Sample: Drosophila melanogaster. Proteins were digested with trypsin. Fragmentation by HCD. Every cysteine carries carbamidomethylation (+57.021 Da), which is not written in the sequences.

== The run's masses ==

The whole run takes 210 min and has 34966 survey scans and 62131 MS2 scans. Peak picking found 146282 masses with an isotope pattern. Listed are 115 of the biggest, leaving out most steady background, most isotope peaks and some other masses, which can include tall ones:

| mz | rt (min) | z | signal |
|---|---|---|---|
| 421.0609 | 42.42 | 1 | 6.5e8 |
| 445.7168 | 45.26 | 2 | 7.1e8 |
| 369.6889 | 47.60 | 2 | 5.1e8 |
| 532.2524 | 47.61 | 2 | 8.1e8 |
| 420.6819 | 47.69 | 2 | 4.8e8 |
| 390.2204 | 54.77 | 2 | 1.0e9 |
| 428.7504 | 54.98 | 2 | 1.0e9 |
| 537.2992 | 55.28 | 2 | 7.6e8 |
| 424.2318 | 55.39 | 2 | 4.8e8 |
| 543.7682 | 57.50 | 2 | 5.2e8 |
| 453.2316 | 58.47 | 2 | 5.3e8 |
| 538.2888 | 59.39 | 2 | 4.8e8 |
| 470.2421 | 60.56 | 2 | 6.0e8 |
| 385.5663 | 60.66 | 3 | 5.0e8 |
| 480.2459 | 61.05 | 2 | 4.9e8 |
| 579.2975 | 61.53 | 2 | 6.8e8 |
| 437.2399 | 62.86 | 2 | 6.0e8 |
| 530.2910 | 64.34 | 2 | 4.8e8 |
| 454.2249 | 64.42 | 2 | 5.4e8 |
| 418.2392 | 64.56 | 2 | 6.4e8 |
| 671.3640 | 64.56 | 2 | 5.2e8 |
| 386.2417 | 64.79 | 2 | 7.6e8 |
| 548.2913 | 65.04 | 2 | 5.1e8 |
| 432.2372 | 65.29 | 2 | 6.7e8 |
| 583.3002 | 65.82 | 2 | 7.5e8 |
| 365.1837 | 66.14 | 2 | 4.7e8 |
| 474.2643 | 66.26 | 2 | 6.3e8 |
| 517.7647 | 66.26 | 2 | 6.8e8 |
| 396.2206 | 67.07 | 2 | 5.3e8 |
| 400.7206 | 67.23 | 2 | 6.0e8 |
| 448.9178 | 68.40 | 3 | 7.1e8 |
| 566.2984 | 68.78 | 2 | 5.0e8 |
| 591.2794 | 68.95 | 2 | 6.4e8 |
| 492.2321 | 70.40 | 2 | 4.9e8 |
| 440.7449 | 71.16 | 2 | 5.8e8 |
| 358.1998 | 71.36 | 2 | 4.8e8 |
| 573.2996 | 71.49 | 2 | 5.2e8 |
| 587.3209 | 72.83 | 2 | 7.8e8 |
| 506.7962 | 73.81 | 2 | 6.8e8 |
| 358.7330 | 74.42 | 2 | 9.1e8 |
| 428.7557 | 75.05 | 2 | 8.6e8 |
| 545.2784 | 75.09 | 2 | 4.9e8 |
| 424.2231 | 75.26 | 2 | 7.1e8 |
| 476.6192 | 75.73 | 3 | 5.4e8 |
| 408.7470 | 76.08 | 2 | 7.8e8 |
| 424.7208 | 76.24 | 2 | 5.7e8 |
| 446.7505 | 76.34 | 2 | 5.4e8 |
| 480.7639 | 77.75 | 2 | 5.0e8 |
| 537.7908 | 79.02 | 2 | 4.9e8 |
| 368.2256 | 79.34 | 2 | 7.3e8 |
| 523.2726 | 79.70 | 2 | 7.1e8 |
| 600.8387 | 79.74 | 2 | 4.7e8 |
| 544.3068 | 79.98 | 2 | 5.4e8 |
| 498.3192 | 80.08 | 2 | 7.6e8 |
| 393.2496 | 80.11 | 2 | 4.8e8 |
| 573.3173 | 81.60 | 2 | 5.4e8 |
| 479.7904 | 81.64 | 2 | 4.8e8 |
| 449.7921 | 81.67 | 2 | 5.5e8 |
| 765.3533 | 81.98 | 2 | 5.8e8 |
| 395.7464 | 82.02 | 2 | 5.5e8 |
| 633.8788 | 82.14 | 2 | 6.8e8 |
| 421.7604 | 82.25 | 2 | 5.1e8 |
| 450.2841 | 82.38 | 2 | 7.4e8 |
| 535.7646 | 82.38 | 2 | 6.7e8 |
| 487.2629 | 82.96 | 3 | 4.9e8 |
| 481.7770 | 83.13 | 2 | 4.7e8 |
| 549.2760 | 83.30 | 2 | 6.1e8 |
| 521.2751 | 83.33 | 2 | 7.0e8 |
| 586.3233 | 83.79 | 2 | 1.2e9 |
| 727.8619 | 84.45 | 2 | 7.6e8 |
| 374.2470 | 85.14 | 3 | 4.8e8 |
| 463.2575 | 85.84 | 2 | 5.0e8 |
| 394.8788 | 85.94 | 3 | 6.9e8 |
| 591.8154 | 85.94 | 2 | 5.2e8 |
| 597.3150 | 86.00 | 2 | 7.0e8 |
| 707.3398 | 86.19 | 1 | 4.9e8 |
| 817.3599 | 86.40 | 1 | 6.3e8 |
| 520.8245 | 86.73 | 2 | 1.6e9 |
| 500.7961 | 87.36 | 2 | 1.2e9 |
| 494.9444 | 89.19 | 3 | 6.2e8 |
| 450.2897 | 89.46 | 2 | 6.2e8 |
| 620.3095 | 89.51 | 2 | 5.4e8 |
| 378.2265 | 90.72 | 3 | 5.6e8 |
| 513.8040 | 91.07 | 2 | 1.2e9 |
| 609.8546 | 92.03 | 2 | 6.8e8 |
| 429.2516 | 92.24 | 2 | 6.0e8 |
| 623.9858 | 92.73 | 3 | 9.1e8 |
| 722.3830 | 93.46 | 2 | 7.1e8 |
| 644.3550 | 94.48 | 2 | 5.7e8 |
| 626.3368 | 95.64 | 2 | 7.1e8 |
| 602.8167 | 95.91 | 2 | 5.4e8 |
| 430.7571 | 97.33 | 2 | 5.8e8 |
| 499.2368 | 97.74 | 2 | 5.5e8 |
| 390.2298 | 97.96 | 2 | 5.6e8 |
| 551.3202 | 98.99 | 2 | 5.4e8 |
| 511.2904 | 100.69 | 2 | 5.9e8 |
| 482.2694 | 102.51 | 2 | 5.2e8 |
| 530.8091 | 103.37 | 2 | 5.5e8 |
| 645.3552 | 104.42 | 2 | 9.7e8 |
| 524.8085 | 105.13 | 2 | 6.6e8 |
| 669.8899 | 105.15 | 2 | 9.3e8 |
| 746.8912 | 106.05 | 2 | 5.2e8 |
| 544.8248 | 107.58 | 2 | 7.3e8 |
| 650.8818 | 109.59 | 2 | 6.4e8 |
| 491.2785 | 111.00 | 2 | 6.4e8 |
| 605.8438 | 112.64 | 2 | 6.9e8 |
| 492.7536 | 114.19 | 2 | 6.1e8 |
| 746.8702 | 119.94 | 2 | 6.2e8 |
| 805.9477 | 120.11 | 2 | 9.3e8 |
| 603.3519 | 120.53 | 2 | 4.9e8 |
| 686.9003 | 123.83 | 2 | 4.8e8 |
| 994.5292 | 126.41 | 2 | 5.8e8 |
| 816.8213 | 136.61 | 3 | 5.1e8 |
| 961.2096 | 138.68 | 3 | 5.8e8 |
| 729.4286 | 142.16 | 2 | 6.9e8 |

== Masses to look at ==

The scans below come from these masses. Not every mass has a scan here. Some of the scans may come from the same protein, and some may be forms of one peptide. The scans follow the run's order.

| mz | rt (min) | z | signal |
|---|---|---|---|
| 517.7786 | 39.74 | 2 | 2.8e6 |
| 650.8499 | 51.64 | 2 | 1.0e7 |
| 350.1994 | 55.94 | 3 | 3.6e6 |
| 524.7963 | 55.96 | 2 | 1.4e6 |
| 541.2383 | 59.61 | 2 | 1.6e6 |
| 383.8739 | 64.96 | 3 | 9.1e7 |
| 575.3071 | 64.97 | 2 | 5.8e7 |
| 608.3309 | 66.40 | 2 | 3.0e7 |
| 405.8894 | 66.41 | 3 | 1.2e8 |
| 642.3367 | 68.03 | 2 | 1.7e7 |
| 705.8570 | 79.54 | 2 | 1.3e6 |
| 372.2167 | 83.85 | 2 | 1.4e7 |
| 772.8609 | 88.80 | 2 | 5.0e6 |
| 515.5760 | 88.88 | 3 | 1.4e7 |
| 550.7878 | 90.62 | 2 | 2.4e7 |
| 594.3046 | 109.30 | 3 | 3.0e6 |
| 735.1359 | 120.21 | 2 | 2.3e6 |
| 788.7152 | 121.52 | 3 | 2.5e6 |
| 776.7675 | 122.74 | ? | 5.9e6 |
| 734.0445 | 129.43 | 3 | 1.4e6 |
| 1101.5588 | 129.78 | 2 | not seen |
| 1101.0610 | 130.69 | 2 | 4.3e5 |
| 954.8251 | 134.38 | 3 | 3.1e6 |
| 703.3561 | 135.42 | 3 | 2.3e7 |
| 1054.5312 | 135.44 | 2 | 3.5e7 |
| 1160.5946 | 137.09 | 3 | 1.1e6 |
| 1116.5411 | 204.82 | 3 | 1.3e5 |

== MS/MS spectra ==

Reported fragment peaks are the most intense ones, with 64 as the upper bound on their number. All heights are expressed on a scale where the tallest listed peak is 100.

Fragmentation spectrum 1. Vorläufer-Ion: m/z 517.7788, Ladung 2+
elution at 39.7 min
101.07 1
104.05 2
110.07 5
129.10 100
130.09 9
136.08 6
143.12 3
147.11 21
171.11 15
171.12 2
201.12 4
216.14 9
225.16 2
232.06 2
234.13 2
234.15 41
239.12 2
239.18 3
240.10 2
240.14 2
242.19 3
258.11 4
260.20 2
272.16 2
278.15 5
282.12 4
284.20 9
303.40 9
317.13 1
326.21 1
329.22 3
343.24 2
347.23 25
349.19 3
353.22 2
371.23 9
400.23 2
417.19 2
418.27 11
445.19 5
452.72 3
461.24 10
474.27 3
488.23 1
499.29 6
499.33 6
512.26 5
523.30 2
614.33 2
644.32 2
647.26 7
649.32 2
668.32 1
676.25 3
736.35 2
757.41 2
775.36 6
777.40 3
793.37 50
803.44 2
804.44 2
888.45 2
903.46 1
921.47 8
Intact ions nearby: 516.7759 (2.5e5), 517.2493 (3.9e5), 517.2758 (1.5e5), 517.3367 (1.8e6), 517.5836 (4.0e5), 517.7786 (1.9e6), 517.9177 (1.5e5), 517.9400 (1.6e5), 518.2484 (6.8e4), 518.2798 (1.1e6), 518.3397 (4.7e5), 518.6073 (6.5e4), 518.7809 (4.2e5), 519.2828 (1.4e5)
Peak labels: 129.10 y1-H2O+ | 793.37 y7+ | 147.11 y1+ | 461.24 y8++ | 130.09 y1-NH3+ | 921.47 y8+ | 136.08 Y immonium | 775.36 y7-H2O+ | 512.26 y4+ | 110.07 H immonium | 445.19 int GSHY | 278.15 y2+ | 282.12 int GSH | 242.19 b2+ | 349.19 y3+ | 452.72 y8-NH3++ | 649.32 y5+ | 225.16 b2-NH3+ | 523.30 b5+ | 736.35 y6+ | 888.45 b8+ | 104.05 M immonium | 757.41 b7+ | 903.46 y8-H2O+
Candidate sequences:
1) IKGSHYAMK, probability 99%
Source protein: Electron transfer flavoprotein-ubiquinone oxidoreductase (Etf-QO, Q7JWF1)

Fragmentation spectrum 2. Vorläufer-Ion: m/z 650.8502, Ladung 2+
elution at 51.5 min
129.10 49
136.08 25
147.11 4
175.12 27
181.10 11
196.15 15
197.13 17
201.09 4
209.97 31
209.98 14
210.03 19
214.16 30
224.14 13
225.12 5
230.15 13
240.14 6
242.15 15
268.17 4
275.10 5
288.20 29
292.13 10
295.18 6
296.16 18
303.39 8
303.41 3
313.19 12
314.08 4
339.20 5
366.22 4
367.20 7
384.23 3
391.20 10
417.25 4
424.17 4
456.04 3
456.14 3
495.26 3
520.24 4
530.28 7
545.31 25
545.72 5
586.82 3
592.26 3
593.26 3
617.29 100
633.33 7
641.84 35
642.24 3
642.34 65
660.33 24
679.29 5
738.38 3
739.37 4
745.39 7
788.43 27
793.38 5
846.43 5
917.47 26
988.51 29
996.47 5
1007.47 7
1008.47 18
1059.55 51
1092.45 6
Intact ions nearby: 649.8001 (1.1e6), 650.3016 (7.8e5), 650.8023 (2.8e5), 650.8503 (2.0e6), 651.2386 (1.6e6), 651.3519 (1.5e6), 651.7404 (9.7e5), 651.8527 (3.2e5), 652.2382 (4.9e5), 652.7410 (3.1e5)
Peak labels: 642.34 precursor-NH3++ | 1059.55 y9+ | 641.84 precursor-H2O++ | 214.16 a2+ | 288.20 y2+ | 988.51 y8+ | 175.12 y1+ | 788.43 y6+ | 917.47 y7+ | 545.31 y4+ | 660.33 y5+ | 296.16 b3-NH3+ | 242.15 b2+ | 224.14 b2-H2O+ | 313.19 b3+ | 367.20 b4-NH3+ | 530.28 y9++ | 295.18 b3-H2O+ | 996.47 b9-NH3+ | 225.12 b2-NH3+ | 739.37 b7-NH3+ | 201.09 int AE | 417.25 y3+ | 366.22 b4-H2O+ | 495.26 b5-H2O+ | 384.23 b4+ | 738.38 b7-H2O+ | 586.82 y10++
Candidate sequences:
1) QLAAEKDQEIR, probability 99%
Source protein: Electron transfer flavoprotein-ubiquinone oxidoreductase (Etf-QO, Q7JWF1)

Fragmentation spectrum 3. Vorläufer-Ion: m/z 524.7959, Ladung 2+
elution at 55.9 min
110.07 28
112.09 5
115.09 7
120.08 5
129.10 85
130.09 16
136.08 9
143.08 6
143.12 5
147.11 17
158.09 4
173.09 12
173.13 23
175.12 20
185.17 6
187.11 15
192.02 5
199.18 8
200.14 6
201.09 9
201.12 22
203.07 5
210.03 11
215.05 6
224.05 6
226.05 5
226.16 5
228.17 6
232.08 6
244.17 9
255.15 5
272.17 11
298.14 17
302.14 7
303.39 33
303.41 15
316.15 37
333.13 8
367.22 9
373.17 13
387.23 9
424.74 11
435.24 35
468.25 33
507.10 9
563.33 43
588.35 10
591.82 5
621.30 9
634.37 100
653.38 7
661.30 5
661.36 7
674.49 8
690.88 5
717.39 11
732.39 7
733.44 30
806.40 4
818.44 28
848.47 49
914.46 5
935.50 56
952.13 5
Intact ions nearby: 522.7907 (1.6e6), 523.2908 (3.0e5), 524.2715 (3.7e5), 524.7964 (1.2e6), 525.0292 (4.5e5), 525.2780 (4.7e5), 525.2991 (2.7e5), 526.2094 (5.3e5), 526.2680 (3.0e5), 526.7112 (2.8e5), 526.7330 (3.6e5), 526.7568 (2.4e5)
Peak labels: 634.37 y5+ | 935.50 y8+ | 848.47 y7+ | 563.33 y4+ | 316.15 b3+ | 435.24 y3+ | 468.25 y8++ | 733.44 y6+ | 173.13 a2+ | 201.12 b2+ | 175.12 y1+ | 298.14 b3-H2O+ | 373.17 int SDVA | 272.17 y2+ | 424.74 y7++ | 136.08 Y immonium | 367.22 y6++ | 302.14 int SDV | 200.14 int AK | 203.07 int SD | 112.09 R-NH3 immonium | 255.15 y2-NH3+ | 158.09 y1-NH3+
Candidate sequences:
1) ISDVAKYPR, probability 99%
Source protein: Electron transfer flavoprotein-ubiquinone oxidoreductase (Etf-QO, Q7JWF1)

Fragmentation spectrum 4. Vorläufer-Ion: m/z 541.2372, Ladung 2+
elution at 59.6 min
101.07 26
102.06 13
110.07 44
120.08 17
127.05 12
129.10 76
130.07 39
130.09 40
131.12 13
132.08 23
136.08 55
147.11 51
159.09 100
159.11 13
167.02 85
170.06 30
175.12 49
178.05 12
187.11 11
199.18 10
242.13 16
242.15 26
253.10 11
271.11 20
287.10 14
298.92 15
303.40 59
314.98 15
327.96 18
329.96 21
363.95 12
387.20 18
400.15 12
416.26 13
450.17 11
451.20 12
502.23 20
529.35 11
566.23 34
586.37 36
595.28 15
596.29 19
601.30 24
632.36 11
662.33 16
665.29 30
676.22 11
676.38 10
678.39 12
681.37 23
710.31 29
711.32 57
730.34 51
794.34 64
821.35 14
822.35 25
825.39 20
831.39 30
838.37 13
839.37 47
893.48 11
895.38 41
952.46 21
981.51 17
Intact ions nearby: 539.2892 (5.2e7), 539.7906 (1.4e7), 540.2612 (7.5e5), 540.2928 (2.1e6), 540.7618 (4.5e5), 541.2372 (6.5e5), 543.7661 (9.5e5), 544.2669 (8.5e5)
Peak labels: 159.09 W immonium | 794.34 y6+ | 730.34 y6-CH4SO+ | 175.12 y1+ | 895.38 y7+ | 566.23 y4+ | 831.39 y7-CH4SO+ | 665.29 y5+ | 601.30 y5-CH4SO+ | 502.23 y4-CH4SO+ | 387.20 y3-CH4SO+ | 102.06 E immonium | 451.20 y3+
Candidate sequences:
1) WTEVDM[Oxidation]ER, probability 99%
Source protein: Electron transfer flavoprotein-ubiquinone oxidoreductase (Etf-QO, Q7JWF1)

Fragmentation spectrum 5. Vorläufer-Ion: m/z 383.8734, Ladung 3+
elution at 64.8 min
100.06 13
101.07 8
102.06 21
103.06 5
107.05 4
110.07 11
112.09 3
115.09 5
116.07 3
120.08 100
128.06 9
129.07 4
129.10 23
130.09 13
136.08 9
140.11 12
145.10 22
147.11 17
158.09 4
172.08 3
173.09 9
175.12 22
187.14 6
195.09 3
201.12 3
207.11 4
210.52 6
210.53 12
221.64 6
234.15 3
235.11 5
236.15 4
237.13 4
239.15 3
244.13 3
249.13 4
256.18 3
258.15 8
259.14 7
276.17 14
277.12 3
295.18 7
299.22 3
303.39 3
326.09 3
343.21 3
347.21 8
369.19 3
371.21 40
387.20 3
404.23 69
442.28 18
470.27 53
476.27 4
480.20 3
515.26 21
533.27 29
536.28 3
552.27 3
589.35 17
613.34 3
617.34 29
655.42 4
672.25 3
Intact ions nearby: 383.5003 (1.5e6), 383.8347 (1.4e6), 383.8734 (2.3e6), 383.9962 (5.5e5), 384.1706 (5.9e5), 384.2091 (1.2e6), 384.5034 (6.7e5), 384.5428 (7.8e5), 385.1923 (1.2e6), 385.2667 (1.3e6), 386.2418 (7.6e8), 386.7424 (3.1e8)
Peak labels: 120.08 F immonium | 404.23 y4+ | 470.27 b4+ | 371.21 b3+ | 617.34 b5+ | 533.27 y5+ | 145.10 int AT-CO | 175.12 y1+ | 102.06 E immonium | 515.26 y5-H2O+ | 442.28 a4+ | 589.35 a5+ | 276.17 y2+ | 173.09 int AT | 347.21 y3+ | 101.07 int GA-CO | 259.14 y2-NH3+ | 158.09 y1-NH3+ | 129.07 int GA | 249.13 int FE-CO | 343.21 a3+ | 239.15 b2-NH3+ | 112.09 R-NH3 immonium | 256.18 b2+ | 277.12 int FE | 387.20 y4-NH3+
Candidate sequences:
1) VRDVFEGATR, probability 99%
Source protein: Electron transfer flavoprotein-ubiquinone oxidoreductase (Etf-QO, Q7JWF1)

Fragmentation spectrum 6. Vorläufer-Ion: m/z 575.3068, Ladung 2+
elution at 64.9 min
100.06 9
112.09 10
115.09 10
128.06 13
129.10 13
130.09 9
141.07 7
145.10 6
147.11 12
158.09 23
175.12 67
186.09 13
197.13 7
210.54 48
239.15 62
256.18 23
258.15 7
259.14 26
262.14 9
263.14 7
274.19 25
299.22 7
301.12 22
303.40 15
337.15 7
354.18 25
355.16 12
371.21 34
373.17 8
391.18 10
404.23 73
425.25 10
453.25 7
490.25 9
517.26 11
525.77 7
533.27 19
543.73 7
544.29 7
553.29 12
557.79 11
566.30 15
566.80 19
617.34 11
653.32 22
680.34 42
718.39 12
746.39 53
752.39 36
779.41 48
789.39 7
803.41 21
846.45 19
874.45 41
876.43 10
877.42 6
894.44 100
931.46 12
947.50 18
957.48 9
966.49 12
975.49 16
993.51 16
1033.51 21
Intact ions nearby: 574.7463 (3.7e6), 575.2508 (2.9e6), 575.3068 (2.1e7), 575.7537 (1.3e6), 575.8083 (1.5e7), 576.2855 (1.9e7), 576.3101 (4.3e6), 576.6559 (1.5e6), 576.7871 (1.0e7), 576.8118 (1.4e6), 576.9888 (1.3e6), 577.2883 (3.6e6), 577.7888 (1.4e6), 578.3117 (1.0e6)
The same neutral mass as scan 5, in a different charge state and at about the same time. The peaks in common include scan 5's b2+, b3+, b5+, y1+, y4+ and y5+.
Peak labels: 894.44 y8+ | 404.23 y4+ | 175.12 y1+ | 239.15 b2-NH3+ | 746.39 b6+ | 779.41 y7+ | 680.34 y6+ | 874.45 b8+ | 371.21 b3+ | 259.14 y2-NH3+ | 354.18 b3-NH3+ | 158.09 y1-NH3+ | 256.18 b2+ | 803.41 b7+ | 1033.51 y9-NH3+ | 566.80 precursor-NH3++ | 533.27 y5+ | 846.45 a8+ | 947.50 a9+ | 975.49 b9+ | 566.30 precursor-H2O++ | 718.39 a6+ | 617.34 b5+ | 517.26 y9-NH3++ | 876.43 y8-H2O+ | 112.09 R-NH3 immonium | 957.48 b9-H2O+ | 453.25 b4-NH3+ | 525.77 y9++ | 877.42 y8-NH3+
Candidate sequences:
1) VRDVFEGATR, probability 99%
Source protein: Electron transfer flavoprotein-ubiquinone oxidoreductase (Etf-QO, Q7JWF1)
Likely co-fragmented peptide: ANDVVYVEDK [z=2] - 147.11 y1+ | 186.09 b2+ | 262.14 y2+ | 301.12 b3+ | 391.18 y3+ | 490.25 y4+ | 653.32 y5+ | 752.39 y6+ | 966.49 y8+

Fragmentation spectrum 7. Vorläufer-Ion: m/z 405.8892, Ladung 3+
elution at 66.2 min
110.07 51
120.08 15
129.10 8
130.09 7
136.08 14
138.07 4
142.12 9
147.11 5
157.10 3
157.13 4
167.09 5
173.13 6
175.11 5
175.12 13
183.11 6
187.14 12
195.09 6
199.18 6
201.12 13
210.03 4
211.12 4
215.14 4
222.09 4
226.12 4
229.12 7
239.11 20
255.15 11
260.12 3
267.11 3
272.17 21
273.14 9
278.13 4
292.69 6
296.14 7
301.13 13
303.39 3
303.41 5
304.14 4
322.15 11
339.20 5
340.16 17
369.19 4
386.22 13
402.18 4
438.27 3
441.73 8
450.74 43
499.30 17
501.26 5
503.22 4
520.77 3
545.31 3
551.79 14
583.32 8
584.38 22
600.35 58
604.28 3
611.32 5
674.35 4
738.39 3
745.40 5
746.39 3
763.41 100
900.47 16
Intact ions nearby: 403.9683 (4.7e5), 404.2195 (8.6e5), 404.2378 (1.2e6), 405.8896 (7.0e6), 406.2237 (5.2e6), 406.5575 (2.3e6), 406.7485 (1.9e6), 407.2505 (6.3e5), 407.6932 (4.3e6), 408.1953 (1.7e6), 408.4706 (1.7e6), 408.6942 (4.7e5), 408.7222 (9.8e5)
Peak labels: 763.41 y6+ | 600.35 y5+ | 110.07 H immonium | 450.74 y7++ | 272.17 y2+ | 239.11 int TH | 499.30 y4+ | 340.16 int TTH | 900.47 y7+ | 551.79 y9++ | 136.08 Y immonium | 175.12 y1+ | 386.22 y3+ | 301.13 int HY | 187.14 a2+ | 255.15 y2-NH3+ | 322.15 int TTH-H2O | 273.14 int HY-CO | 441.73 y7-H2O++ | 583.32 y5-NH3+ | 745.40 y6-H2O+ | 501.26 y8++ | 402.18 int THY | 215.14 b2+ | 369.19 y3-NH3+ | 211.12 int TH-CO | 746.39 y6-NH3+
Candidate sequences:
1) ITTHYTLNPR, probability 99%
Source protein: Electron transfer flavoprotein-ubiquinone oxidoreductase (Etf-QO, Q7JWF1)

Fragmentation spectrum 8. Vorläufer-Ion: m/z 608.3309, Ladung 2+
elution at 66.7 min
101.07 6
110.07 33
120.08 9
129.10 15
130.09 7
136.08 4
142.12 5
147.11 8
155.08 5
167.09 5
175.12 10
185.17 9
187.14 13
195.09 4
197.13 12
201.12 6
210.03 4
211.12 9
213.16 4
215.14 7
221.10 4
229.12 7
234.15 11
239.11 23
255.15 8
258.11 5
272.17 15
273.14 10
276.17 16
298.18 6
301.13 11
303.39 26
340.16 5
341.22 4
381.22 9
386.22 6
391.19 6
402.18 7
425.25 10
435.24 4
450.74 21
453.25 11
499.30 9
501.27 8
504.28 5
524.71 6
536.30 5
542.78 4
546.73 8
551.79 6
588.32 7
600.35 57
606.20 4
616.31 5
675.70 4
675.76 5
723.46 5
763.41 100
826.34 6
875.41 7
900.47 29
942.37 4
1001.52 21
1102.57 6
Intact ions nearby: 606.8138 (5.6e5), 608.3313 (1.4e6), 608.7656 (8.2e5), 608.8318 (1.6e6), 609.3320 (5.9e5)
Same neutral mass as scan 7, at another charge and at about the same time. Recurring here: that scan's y3+, y4+, y5+, y6+, y7+, y7++, y8++ and y9++.
Peak labels: 763.41 y6+ | 600.35 y5+ | 110.07 H immonium | 900.47 y7+ | 239.11 int TH | 1001.52 y8+ | 450.74 y7++ | 272.17 y2+ | 187.14 a2+ | 197.13 b2-H2O+ | 301.13 int HY | 453.25 b4+ | 425.25 a4+ | 175.12 y1+ | 273.14 int HY-CO | 211.12 int TH-CO | 499.30 y4+ | 255.15 y2-NH3+ | 501.27 y8++ | 588.32 a5+ | 215.14 b2+ | 402.18 int THY | 1102.57 y9+ | 298.18 b3-H2O+ | 386.22 y3+ | 551.79 y9++ | 340.16 int TTH | 616.31 b5+ | 542.78 y9-H2O++ | 221.10 int TH-H2O | 435.24 b4-H2O+ | 136.08 Y immonium
Candidate sequences:
1) ITTHYTLNPR, probability 99%
Source protein: Electron transfer flavoprotein-ubiquinone oxidoreductase (Etf-QO, Q7JWF1)

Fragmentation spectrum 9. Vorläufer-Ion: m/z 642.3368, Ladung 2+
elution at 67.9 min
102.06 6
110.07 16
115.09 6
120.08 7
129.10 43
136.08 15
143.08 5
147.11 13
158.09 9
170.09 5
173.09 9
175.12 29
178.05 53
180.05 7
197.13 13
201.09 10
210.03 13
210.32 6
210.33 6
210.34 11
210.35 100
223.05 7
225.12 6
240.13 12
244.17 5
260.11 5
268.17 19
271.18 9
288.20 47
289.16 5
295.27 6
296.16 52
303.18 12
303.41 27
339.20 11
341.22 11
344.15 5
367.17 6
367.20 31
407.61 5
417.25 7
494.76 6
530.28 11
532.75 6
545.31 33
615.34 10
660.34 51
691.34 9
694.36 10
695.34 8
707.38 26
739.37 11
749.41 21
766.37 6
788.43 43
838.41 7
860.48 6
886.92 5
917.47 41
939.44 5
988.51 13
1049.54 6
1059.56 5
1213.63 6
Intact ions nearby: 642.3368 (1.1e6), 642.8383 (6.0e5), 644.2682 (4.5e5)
Compared with scan 2, this peptide measures about 17.03 Da lighter. Shared peaks include that scan's y2+, y3+, y4+, y5+, y6+, y7+, y8+ and y9++. Moved by the same mass: scan 2's b2+ to 225.12, b3+ to 296.16, b4+ to 367.20.
Peak labels: 296.16 b3+ | 660.34 y5+ | 288.20 y2+ | 788.43 y6+ | 917.47 y7+ | 545.31 y4+ | 367.20 b4+ | 175.12 y1+ | 268.17 a3+ | 988.51 y8+ | 197.13 a2+ | 339.20 a4+ | 739.37 b7+ | 530.28 y9++ | 201.09 int AE | 271.18 y2-NH3+ | 173.09 int AE-CO | 158.09 y1-NH3+ | 417.25 y3+ | 102.06 E immonium | 494.76 y8++ | 225.12 b2+ | 115.09 int AA-CO | 143.08 int AA
Candidate sequences:
1) [Gln->pyro-Glu]-QLAAEKDQEIR, probability 99%
Source protein: Electron transfer flavoprotein-ubiquinone oxidoreductase (Etf-QO, Q7JWF1)

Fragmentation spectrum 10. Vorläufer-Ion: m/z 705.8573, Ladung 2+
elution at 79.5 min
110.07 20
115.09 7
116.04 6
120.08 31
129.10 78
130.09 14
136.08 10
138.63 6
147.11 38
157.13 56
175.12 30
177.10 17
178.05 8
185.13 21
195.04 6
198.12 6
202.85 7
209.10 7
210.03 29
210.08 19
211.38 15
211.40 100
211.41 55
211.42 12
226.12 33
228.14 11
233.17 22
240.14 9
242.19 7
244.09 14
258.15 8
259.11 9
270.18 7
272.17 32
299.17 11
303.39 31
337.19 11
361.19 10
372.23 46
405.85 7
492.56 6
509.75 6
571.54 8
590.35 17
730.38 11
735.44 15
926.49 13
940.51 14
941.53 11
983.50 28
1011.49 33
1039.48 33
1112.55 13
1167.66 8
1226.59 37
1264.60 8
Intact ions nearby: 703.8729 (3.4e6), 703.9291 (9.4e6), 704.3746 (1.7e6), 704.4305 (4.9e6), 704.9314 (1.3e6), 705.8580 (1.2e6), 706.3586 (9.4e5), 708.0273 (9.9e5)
Peak labels: 129.10 y1-H2O+ | 157.13 a2+ | 372.23 y3+ | 147.11 y1+ | 1226.59 y11+ | 1039.48 b10+ | 1011.49 a10+ | 120.08 F immonium | 185.13 b2+ | 130.09 y1-NH3+ | 1112.55 y10+ | 299.17 b3+ | 1264.60 b12+ | 258.15 y2-NH3+
Candidate sequences:
1) AINEGGFQSLPQK with a sodium ion in place of a proton (+21.982 Da); the site is not settled, probability 40%
2) something unlisted, probability 60%
Source protein: Electron transfer flavoprotein-ubiquinone oxidoreductase (Etf-QO, Q7JWF1), if the peptide is right

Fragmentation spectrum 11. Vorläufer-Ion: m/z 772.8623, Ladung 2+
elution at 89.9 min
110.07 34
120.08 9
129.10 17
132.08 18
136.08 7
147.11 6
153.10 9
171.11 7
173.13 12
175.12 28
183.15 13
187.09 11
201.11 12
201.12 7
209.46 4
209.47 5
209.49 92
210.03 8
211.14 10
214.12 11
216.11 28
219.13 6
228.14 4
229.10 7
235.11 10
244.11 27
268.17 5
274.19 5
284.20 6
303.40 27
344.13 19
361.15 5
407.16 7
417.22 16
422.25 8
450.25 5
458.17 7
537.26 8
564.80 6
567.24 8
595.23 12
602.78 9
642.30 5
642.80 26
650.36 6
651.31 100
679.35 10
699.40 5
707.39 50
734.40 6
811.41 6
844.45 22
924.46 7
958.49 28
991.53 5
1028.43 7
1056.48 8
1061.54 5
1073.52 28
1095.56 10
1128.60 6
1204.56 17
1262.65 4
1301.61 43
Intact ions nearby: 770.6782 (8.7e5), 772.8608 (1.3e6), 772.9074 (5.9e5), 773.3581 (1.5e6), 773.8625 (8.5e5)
Peak labels: 651.31 y11++ | 707.39 y6+ | 1301.61 y11+ | 110.07 H immonium | 1073.52 y9+ | 175.12 y1+ | 958.49 y8+ | 216.11 a2+ | 244.11 b2+ | 642.80 y11-NH3++ | 844.45 y7+ | 344.13 int PMD | 1204.56 y10+ | 201.11 int PM-CO | 595.23 int PMDNH | 602.78 y10++ | 1056.48 y9-NH3+ | 537.26 y9++ | 229.10 int PM | 136.08 Y immonium | 458.17 int PMDN | 650.36 y5+ | 274.19 y2+ | 642.30 y11-H2O++
Candidate sequences:
1) GWPMDNHGNYVVR, probability 99%
Source protein: Electron transfer flavoprotein-ubiquinone oxidoreductase (Etf-QO, Q7JWF1)

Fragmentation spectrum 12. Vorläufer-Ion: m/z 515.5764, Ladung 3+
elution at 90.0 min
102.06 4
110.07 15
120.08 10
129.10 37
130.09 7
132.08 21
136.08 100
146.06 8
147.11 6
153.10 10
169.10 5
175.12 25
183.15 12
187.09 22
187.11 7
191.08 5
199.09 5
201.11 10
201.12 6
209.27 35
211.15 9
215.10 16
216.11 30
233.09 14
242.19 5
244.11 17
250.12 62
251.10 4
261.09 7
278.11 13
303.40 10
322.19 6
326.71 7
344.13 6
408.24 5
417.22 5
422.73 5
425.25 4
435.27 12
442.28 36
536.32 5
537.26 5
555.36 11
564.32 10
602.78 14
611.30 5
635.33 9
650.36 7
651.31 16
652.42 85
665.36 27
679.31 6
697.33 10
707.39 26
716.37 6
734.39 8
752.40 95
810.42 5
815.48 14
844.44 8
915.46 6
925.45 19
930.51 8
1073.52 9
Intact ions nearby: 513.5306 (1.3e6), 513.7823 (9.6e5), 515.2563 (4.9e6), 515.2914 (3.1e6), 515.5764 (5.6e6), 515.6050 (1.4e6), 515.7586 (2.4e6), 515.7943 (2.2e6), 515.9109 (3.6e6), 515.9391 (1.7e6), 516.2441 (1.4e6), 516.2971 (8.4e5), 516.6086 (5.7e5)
Same neutral mass as scan 11, in a different charge state and at about the same time. The peaks in common include scan 11's y1+, y5+, y6+, y7+, y9+, y9++, y10++ and y11++.
Peak labels: 136.08 Y immonium | 216.11 a2+ | 707.39 y6+ | 175.12 y1+ | 244.11 b2+ | 651.31 y11++ | 110.07 H immonium | 602.78 y10++ | 1073.52 y9+ | 844.44 y7+ | 650.36 y5+ | 344.13 int PMD | 537.26 y9++ | 536.32 y4+ | 422.73 y7++
Candidate sequences:
1) GWPMDNHGNYVVR, probability 99%
Source protein: Electron transfer flavoprotein-ubiquinone oxidoreductase (Etf-QO, Q7JWF1)

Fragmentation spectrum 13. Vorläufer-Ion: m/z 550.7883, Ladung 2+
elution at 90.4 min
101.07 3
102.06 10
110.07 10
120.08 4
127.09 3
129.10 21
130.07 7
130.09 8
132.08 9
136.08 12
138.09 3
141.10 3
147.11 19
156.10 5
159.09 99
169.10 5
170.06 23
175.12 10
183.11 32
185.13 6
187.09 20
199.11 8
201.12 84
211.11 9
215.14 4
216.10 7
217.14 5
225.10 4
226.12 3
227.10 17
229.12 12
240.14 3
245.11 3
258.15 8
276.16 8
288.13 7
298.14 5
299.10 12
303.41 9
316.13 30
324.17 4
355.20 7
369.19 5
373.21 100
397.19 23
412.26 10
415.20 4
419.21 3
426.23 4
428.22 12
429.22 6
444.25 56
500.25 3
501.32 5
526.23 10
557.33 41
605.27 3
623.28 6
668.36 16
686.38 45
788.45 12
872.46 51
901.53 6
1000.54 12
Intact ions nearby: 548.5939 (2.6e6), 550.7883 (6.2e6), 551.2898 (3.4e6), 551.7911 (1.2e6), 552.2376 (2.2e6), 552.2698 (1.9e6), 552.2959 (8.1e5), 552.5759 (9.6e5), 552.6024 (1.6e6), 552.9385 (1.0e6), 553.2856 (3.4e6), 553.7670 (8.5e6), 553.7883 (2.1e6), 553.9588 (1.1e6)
Peak labels: 373.21 y3+ | 159.09 W immonium | 201.12 a2+ | 444.25 y4+ | 872.46 y7+ | 686.38 y6+ | 557.33 y5+ | 316.13 int WE | 397.19 b3-H2O+ | 129.10 y1-H2O+ | 147.11 y1+ | 227.10 int PE | 668.36 y6-H2O+ | 428.22 y7-NH3++ | 229.12 b2+ | 526.23 b4-H2O+ | 102.06 a1+ | 211.11 b2-H2O+ | 276.16 y2+ | 130.09 y1-NH3+ | 258.15 y2-H2O+ | 199.11 int PE-CO | 288.13 int WE-CO | 355.20 y3-H2O+ | 185.13 int IA | 429.22 int WEI | 169.10 int AP | 298.14 int APE | 415.20 b3+ | 426.23 y4-H2O+ | 141.10 int AP-CO | 500.25 int WEIA
Candidate sequences:
1) EVWEIAPEK, probability 99%
Source protein: Electron transfer flavoprotein-ubiquinone oxidoreductase (Etf-QO, Q7JWF1)

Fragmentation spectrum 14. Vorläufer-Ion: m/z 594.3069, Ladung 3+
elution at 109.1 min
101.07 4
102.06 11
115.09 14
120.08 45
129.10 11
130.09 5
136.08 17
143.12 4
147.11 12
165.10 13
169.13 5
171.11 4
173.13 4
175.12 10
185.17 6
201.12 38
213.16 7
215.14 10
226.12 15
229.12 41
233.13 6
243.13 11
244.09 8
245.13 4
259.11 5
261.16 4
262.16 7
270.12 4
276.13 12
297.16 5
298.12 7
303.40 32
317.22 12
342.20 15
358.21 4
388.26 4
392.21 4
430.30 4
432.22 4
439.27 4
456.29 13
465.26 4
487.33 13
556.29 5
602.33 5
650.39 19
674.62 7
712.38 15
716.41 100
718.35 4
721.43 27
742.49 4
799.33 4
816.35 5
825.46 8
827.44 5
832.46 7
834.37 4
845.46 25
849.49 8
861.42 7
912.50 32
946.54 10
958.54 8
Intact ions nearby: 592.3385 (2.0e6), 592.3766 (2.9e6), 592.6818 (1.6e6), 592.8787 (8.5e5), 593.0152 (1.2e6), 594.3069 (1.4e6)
Peak labels: 120.08 F immonium | 721.43 y7+ | 650.39 y6+ | 136.08 Y immonium | 487.33 y5+ | 147.11 y1+ | 317.22 y3+ | 129.10 y1-H2O+ | 102.06 E immonium | 946.54 y9+ | 849.49 y8+ | 832.46 y8-NH3+ | 130.09 y1-NH3+ | 297.16 int PQA | 816.35 b8-H2O+ | 101.07 Q immonium | 430.30 y4+ | 465.26 y9-NH3++ | 432.22 b4+ | 834.37 b8+
Candidate sequences:
1) FGLNEGSEPQAYGIGLK with an M+1 precursor, probability 99%
Source protein: Electron transfer flavoprotein-ubiquinone oxidoreductase (Etf-QO, Q7JWF1)

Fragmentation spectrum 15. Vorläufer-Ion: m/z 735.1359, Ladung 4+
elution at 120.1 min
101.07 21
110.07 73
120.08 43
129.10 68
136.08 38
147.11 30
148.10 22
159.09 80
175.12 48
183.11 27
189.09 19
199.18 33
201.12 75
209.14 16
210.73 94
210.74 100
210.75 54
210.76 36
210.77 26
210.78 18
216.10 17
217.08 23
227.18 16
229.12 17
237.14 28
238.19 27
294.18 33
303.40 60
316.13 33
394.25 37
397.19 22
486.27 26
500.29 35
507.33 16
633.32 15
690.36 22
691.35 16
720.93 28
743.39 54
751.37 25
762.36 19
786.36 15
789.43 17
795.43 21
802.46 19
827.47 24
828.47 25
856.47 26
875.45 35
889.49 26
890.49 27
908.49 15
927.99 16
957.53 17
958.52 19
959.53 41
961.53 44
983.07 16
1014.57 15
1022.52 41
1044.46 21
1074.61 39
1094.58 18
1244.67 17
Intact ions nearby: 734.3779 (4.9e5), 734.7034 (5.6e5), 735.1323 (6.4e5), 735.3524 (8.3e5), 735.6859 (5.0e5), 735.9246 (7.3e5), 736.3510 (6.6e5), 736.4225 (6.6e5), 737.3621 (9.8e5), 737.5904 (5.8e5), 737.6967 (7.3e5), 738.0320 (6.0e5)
Peak labels: 159.09 W immonium | 201.12 a2+ | 110.07 H immonium | 743.39 y6+ | 175.12 y1+ | 500.29 y4+ | 856.47 y7+ | 751.37 b13++ | 397.19 b3-H2O+ | 101.07 Q immonium | 795.43 y14++ | 1094.58 y9+ | 957.53 y8+ | 229.12 b2+ | 927.99 y16++
Candidate sequences:
1) EVWEIAPEKHQPGLVEHTIGWPLDR with an M+1 precursor, probability 90%
Source protein: Electron transfer flavoprotein-ubiquinone oxidoreductase (Etf-QO, Q7JWF1)

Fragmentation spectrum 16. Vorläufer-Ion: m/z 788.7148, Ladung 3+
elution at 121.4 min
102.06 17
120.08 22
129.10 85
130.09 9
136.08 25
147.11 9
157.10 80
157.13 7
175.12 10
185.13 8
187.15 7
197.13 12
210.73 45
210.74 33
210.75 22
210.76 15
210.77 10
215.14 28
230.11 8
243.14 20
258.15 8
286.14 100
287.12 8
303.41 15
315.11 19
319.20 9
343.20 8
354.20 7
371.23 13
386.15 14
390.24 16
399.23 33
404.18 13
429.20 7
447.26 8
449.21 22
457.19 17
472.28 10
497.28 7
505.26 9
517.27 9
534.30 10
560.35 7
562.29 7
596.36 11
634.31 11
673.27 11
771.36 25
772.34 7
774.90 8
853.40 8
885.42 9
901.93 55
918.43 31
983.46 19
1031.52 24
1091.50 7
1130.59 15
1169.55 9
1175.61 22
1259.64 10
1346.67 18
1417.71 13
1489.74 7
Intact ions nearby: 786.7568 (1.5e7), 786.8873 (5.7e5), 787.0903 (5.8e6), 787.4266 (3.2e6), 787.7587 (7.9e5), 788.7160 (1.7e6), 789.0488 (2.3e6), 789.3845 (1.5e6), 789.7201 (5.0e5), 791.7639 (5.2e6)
Peak labels: 286.14 b3+ | 129.10 a2+ | 157.10 b2+ | 901.93 y17++ | 399.23 b4+ | 918.43 y8+ | 215.14 int EI-CO | 771.36 y7+ | 136.08 Y immonium | 1031.52 y9+ | 120.08 F immonium | 243.14 int EI | 315.11 int PGC | 983.46 y18++ | 1346.67 y12+ | 457.19 int PGCAA | 102.06 E immonium | 390.24 y4+ | 1130.59 y10+ | 386.15 int PGCA | 371.23 a4+ | 1417.71 y13+ | 634.31 y6+ | 1259.64 y11+ | 534.30 a5+ | 505.26 y5+ | 130.09 y1-NH3+ | 147.11 y1+ | 230.11 int AAS | 853.40 y16++ | 258.15 a3+ | 562.29 b5+
Candidate sequences:
1) GVEIYPGCAASEVLFHEDGSVK, probability 99%
Source protein: Electron transfer flavoprotein-ubiquinone oxidoreductase (Etf-QO, Q7JWF1)

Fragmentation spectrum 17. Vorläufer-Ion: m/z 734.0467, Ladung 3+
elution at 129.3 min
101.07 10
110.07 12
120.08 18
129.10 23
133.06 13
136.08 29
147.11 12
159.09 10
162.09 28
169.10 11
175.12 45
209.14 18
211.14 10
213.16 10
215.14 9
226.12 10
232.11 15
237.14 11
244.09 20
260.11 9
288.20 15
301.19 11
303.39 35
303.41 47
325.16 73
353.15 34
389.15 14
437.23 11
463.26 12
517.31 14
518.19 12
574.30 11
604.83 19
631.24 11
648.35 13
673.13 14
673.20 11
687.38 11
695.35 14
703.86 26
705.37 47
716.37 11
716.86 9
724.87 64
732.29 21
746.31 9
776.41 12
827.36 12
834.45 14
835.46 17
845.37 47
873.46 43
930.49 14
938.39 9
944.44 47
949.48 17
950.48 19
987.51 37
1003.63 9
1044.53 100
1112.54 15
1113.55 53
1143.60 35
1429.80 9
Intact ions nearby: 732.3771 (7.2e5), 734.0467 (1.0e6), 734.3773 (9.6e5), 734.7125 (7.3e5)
Peak labels: 1044.53 y12+ | 845.37 b7+ | 705.37 y7+ | 944.44 b8+ | 175.12 y1+ | 873.46 y9+ | 987.51 y11+ | 1143.60 y13+ | 732.29 b6+ | 288.20 y2+ | 232.11 a2+ | 517.31 y5+ | 930.49 y10+ | 389.15 b3+ | 648.35 y6+ | 518.19 b4+ | 827.36 b7-H2O+ | 776.41 y8+ | 437.23 y9++ | 169.10 int PA | 213.16 int LV | 226.12 int GPA | 260.11 b2+
Candidate sequences:
1) CVEEVDLVIVGGGPAGMSAAIR, probability 99%
Source protein: Electron transfer flavoprotein-ubiquinone oxidoreductase (Etf-QO, Q7JWF1)

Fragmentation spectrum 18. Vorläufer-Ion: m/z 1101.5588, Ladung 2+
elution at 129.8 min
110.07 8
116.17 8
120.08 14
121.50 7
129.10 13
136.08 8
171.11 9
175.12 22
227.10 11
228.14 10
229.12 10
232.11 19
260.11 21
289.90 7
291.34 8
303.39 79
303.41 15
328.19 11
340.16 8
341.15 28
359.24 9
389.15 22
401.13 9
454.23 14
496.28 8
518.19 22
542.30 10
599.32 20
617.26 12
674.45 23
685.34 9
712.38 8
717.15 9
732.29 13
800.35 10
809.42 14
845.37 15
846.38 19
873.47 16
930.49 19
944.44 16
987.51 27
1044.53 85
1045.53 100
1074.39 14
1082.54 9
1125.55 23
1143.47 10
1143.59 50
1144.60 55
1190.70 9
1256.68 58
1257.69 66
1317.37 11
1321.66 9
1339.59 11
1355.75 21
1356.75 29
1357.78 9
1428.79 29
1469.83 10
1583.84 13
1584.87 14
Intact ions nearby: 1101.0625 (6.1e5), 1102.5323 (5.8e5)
Peak labels: 1045.53 y12+ isotope | 1044.53 y12+ | 1257.69 y14+ isotope | 1256.68 y14+ | 1144.60 y13+ isotope | 1143.59 y13+ | 1356.75 y15+ isotope | 987.51 y11+ | 518.19 b4+ | 389.15 b3+ | 175.12 y1+ | 260.11 b2+ | 1355.75 y15+ | 846.38 b7+ isotope | 930.49 y10+ | 232.11 a2+ | 873.47 y9+ | 944.44 b8+ | 845.37 b7+ | 732.29 b6+ | 617.26 b5+ | 328.19 int VDL | 359.24 y3+
Candidate sequences:
1) CVEEVDLVIVGGGPAGMSAAIR with an M+2 precursor, probability 90%
Source protein: Electron transfer flavoprotein-ubiquinone oxidoreductase (Etf-QO, Q7JWF1)

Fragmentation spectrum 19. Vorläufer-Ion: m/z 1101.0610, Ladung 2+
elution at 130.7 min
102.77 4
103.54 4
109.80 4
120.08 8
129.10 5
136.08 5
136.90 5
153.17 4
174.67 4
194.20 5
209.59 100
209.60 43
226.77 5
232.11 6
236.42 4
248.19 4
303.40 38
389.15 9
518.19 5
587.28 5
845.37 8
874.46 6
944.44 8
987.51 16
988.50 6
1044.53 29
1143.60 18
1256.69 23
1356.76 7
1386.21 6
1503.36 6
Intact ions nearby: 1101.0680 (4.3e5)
Peak labels: 1044.53 y12+ | 1256.69 y14+ | 1143.60 y13+ | 987.51 y11+ | 389.15 b3+ | 845.37 b7+ | 944.44 b8+ | 232.11 a2+ | 518.19 b4+
Candidate sequences:
1) CVEEVDLVIVGGGPAGMSAAIR with an M+1 precursor, probability 90%
Source protein: Electron transfer flavoprotein-ubiquinone oxidoreductase (Etf-QO, Q7JWF1)

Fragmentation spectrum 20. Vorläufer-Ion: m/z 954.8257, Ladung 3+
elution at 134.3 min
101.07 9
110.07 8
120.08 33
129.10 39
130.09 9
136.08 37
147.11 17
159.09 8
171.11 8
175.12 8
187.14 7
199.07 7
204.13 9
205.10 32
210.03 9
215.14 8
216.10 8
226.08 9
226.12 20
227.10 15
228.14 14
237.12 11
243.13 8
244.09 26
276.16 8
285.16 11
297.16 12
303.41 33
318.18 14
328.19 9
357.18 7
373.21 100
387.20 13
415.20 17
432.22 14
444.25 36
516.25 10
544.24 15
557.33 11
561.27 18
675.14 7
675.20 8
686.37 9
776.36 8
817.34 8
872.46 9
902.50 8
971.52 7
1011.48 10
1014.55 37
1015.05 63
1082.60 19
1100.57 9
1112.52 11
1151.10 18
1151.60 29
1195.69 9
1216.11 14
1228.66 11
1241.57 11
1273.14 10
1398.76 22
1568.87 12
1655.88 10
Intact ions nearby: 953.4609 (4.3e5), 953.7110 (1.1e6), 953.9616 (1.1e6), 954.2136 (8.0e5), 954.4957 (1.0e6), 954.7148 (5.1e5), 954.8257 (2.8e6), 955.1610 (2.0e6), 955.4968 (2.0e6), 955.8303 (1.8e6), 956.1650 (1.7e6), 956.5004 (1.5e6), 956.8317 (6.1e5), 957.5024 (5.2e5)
Peak labels: 373.21 y3+ | 1015.05 y18++ isotope | 129.10 y1-H2O+ | 1014.55 y18++ | 136.08 Y immonium | 444.25 y4+ | 120.08 F immonium | 205.10 b2+ | 1151.60 y21++ isotope | 244.09 int NE | 1398.76 y12+ | 226.12 int PQ | 1151.10 y21++ | 561.27 b5+ | 147.11 y1+ | 415.20 b4-NH3+ | 544.24 b5-NH3+ | 227.10 int EP | 432.22 b4+ | 228.14 int LN | 318.18 b3+ | 297.16 int PQA | 1568.87 y14+ | 557.33 y5+ | 285.16 int GLN | 1228.66 y10+ | 226.08 int NE-H2O | 872.46 y7+ | 686.37 y6+ | 1100.57 y9+ | 130.09 y1-NH3+ | 101.07 Q immonium | 159.09 W immonium | 171.11 int GL | 276.16 y2+ | 216.10 int NE-CO | 817.34 b8-NH3+ | 215.14 int EI-CO | 243.13 int EI | 357.18 int LNE | 971.52 y8+
Candidate sequences:
1) FGLNEGSEPQAYGIGLKEVWEIAPEK with an M+1 precursor, probability 98%
Source protein: Electron transfer flavoprotein-ubiquinone oxidoreductase (Etf-QO, Q7JWF1)

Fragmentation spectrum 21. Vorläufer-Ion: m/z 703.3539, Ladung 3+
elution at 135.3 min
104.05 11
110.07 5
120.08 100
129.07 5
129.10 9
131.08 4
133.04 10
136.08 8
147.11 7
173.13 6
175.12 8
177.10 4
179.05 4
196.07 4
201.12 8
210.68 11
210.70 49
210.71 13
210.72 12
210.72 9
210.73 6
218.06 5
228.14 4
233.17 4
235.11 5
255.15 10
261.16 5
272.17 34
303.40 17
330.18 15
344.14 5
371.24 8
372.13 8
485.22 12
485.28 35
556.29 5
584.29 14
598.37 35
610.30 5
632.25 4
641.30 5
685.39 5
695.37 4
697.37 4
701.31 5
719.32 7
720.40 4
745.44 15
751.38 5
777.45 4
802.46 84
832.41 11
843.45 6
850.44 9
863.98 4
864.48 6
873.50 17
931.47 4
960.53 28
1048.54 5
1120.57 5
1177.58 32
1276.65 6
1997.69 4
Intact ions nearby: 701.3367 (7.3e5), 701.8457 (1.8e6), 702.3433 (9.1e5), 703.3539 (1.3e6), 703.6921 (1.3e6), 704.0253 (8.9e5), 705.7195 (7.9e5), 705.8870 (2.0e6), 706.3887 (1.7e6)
Peak labels: 120.08 F immonium | 802.46 y7+ | 485.28 y4+ | 598.37 y5+ | 272.17 y2+ | 1177.58 y11+ | 960.53 y9+ | 873.50 y8+ | 330.18 b3-H2O+ | 745.44 y6+ | 584.29 int PGGCLV | 485.22 int PGGCL | 832.41 b8+ | 255.15 y2-NH3+ | 133.04 C(cam) immonium | 175.12 y1+ | 372.13 int PGGC | 371.24 y3+ | 201.12 b2+ | 719.32 b7+ | 1276.65 y12+ | 173.13 a2+ | 129.07 int AG | 701.31 b7-H2O+ | 218.06 int GC | 1120.57 y10+ | 235.11 int SF | 931.47 b9+ | 228.14 int LN | 695.37 y13++
Candidate sequences:
1) LSFPGGCLVGCSAGFLNVPR, probability 99%
Source protein: Electron transfer flavoprotein-ubiquinone oxidoreductase (Etf-QO, Q7JWF1)

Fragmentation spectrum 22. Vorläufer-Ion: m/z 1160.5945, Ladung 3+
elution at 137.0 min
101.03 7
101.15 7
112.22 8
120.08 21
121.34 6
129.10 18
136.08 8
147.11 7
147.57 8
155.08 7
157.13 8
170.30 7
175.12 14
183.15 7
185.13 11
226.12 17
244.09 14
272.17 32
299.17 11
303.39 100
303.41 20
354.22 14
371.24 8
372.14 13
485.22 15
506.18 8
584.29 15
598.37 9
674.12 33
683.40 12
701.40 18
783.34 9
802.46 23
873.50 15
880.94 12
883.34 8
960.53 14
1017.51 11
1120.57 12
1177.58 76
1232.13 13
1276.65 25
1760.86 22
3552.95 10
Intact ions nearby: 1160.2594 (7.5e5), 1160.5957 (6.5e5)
Peak labels: 1177.58 y11+ | 272.17 y2+ | 1276.65 y12+ | 802.46 y7+ | 1760.86 y17+ | 120.08 F immonium | 701.40 int PQKLSF | 226.12 int PQ | 485.22 int PGGCL | 584.29 int PGGCLV | 873.50 y8+ | 354.22 y3-NH3+ | 175.12 y1+ | 244.09 int NE | 960.53 y9+ | 372.14 int PGGC | 880.94 y17++ | 1120.57 y10+ | 185.13 b2+ | 299.17 b3+ | 1017.51 b10+ | 598.37 y5+ | 157.13 a2+ | 371.24 y3+ | 155.08 int PG
Candidate sequences:
1) AINEGGFQSLPQKLSFPGGCLVGCSAGFLNVPR with an M+2 precursor, probability 90%
Source protein: Electron transfer flavoprotein-ubiquinone oxidoreductase (Etf-QO, Q7JWF1)

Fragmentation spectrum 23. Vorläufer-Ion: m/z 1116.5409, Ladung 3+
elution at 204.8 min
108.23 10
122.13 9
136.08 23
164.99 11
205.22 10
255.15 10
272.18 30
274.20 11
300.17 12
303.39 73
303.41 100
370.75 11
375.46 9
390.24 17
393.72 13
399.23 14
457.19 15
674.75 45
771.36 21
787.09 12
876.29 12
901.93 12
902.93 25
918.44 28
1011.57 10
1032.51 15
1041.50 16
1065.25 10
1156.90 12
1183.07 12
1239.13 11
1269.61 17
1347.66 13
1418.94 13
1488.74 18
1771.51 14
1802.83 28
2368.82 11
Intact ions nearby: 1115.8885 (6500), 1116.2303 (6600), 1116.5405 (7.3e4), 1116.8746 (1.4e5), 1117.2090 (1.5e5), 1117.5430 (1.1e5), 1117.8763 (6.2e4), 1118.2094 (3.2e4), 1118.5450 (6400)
Compared with scan 16, the neutral mass is about 983.48 Da heavier. Recurring here: that scan's y4+, y7+, y8+ and y17++. Moved by the same mass: scan 16's b3+ to 1269.61 (b12+ here), y5+ to 1488.74 (y14+ here).
Peak labels: 272.18 a2+ | 1802.83 y17+ | 918.44 y8+ | 136.08 Y immonium | 771.36 y7+ | 1488.74 y14+ | 1269.61 b12+ | 390.24 y4+ | 1041.50 b10+ | 457.19 int PGCAA | 399.23 int LGVE | 300.17 b2+ | 901.93 y17++ | 1239.13 y23++
Candidate sequences:
1) WLGDQAEALGVEIYPGCAASEVLFHEDGSVK, probability 90%
Source protein: Electron transfer flavoprotein-ubiquinone oxidoreductase (Etf-QO, Q7JWF1)

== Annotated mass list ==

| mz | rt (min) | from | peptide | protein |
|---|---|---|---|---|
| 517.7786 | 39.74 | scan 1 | IKGSHYAMK | Etf-QO |
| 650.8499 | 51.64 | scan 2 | QLAAEKDQEIR | Etf-QO |
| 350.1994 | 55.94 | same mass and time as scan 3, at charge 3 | ISDVAKYPR | Etf-QO |
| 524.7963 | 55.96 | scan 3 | ISDVAKYPR | Etf-QO |
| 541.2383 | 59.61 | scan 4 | WTEVDM[Oxidation]ER | Etf-QO |
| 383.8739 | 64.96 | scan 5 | VRDVFEGATR | Etf-QO |
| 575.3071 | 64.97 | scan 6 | VRDVFEGATR | Etf-QO |
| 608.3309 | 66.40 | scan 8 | ITTHYTLNPR | Etf-QO |
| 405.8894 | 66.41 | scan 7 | ITTHYTLNPR | Etf-QO |
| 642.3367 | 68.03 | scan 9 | [Gln->pyro-Glu]-QLAAEKDQEIR | Etf-QO |
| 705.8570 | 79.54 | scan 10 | AINEGGFQSLPQK and a sodium ion in place of a proton (+21.982 Da), position not fixed by the fragments (only a guess) | Etf-QO, if the peptide is right |
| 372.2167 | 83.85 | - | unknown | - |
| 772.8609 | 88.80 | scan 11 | GWPMDNHGNYVVR | Etf-QO |
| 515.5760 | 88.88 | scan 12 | GWPMDNHGNYVVR | Etf-QO |
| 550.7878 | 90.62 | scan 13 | EVWEIAPEK | Etf-QO |
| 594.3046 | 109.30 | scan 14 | FGLNEGSEPQAYGIGLK with an M+1 precursor | Etf-QO |
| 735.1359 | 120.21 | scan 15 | EVWEIAPEKHQPGLVEHTIGWPLDR with an M+1 precursor | Etf-QO |
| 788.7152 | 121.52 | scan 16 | GVEIYPGCAASEVLFHEDGSVK | Etf-QO |
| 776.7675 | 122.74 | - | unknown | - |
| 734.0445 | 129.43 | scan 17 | CVEEVDLVIVGGGPAGMSAAIR | Etf-QO |
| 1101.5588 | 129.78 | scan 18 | CVEEVDLVIVGGGPAGMSAAIR with an M+2 precursor | Etf-QO |
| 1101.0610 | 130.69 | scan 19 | CVEEVDLVIVGGGPAGMSAAIR with an M+1 precursor | Etf-QO |
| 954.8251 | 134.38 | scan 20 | FGLNEGSEPQAYGIGLKEVWEIAPEK with an M+1 precursor | Etf-QO |
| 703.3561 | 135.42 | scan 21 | LSFPGGCLVGCSAGFLNVPR | Etf-QO |
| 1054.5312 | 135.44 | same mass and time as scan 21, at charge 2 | LSFPGGCLVGCSAGFLNVPR | Etf-QO |
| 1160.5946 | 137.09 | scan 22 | AINEGGFQSLPQKLSFPGGCLVGCSAGFLNVPR with an M+2 precursor | Etf-QO |
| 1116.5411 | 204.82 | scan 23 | WLGDQAEALGVEIYPGCAASEVLFHEDGSVK | Etf-QO |

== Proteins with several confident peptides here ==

- Scans 1, 2, 3, 4, 5, 6, 7, 8, 9, 11, 12, 13, 14, 15, 16, 17, 18, 19, 20, 21, 22 and 23: 16 peptides of Electron transfer flavoprotein-ubiquinone oxidoreductase (Etf-QO, Q7JWF1). These scans cover residues 22-40, 46-75, 78-88, 152-164, 171-201, 249-290, 338-347 and 354-395 of its 604 residues. Scan 10 may belong here too.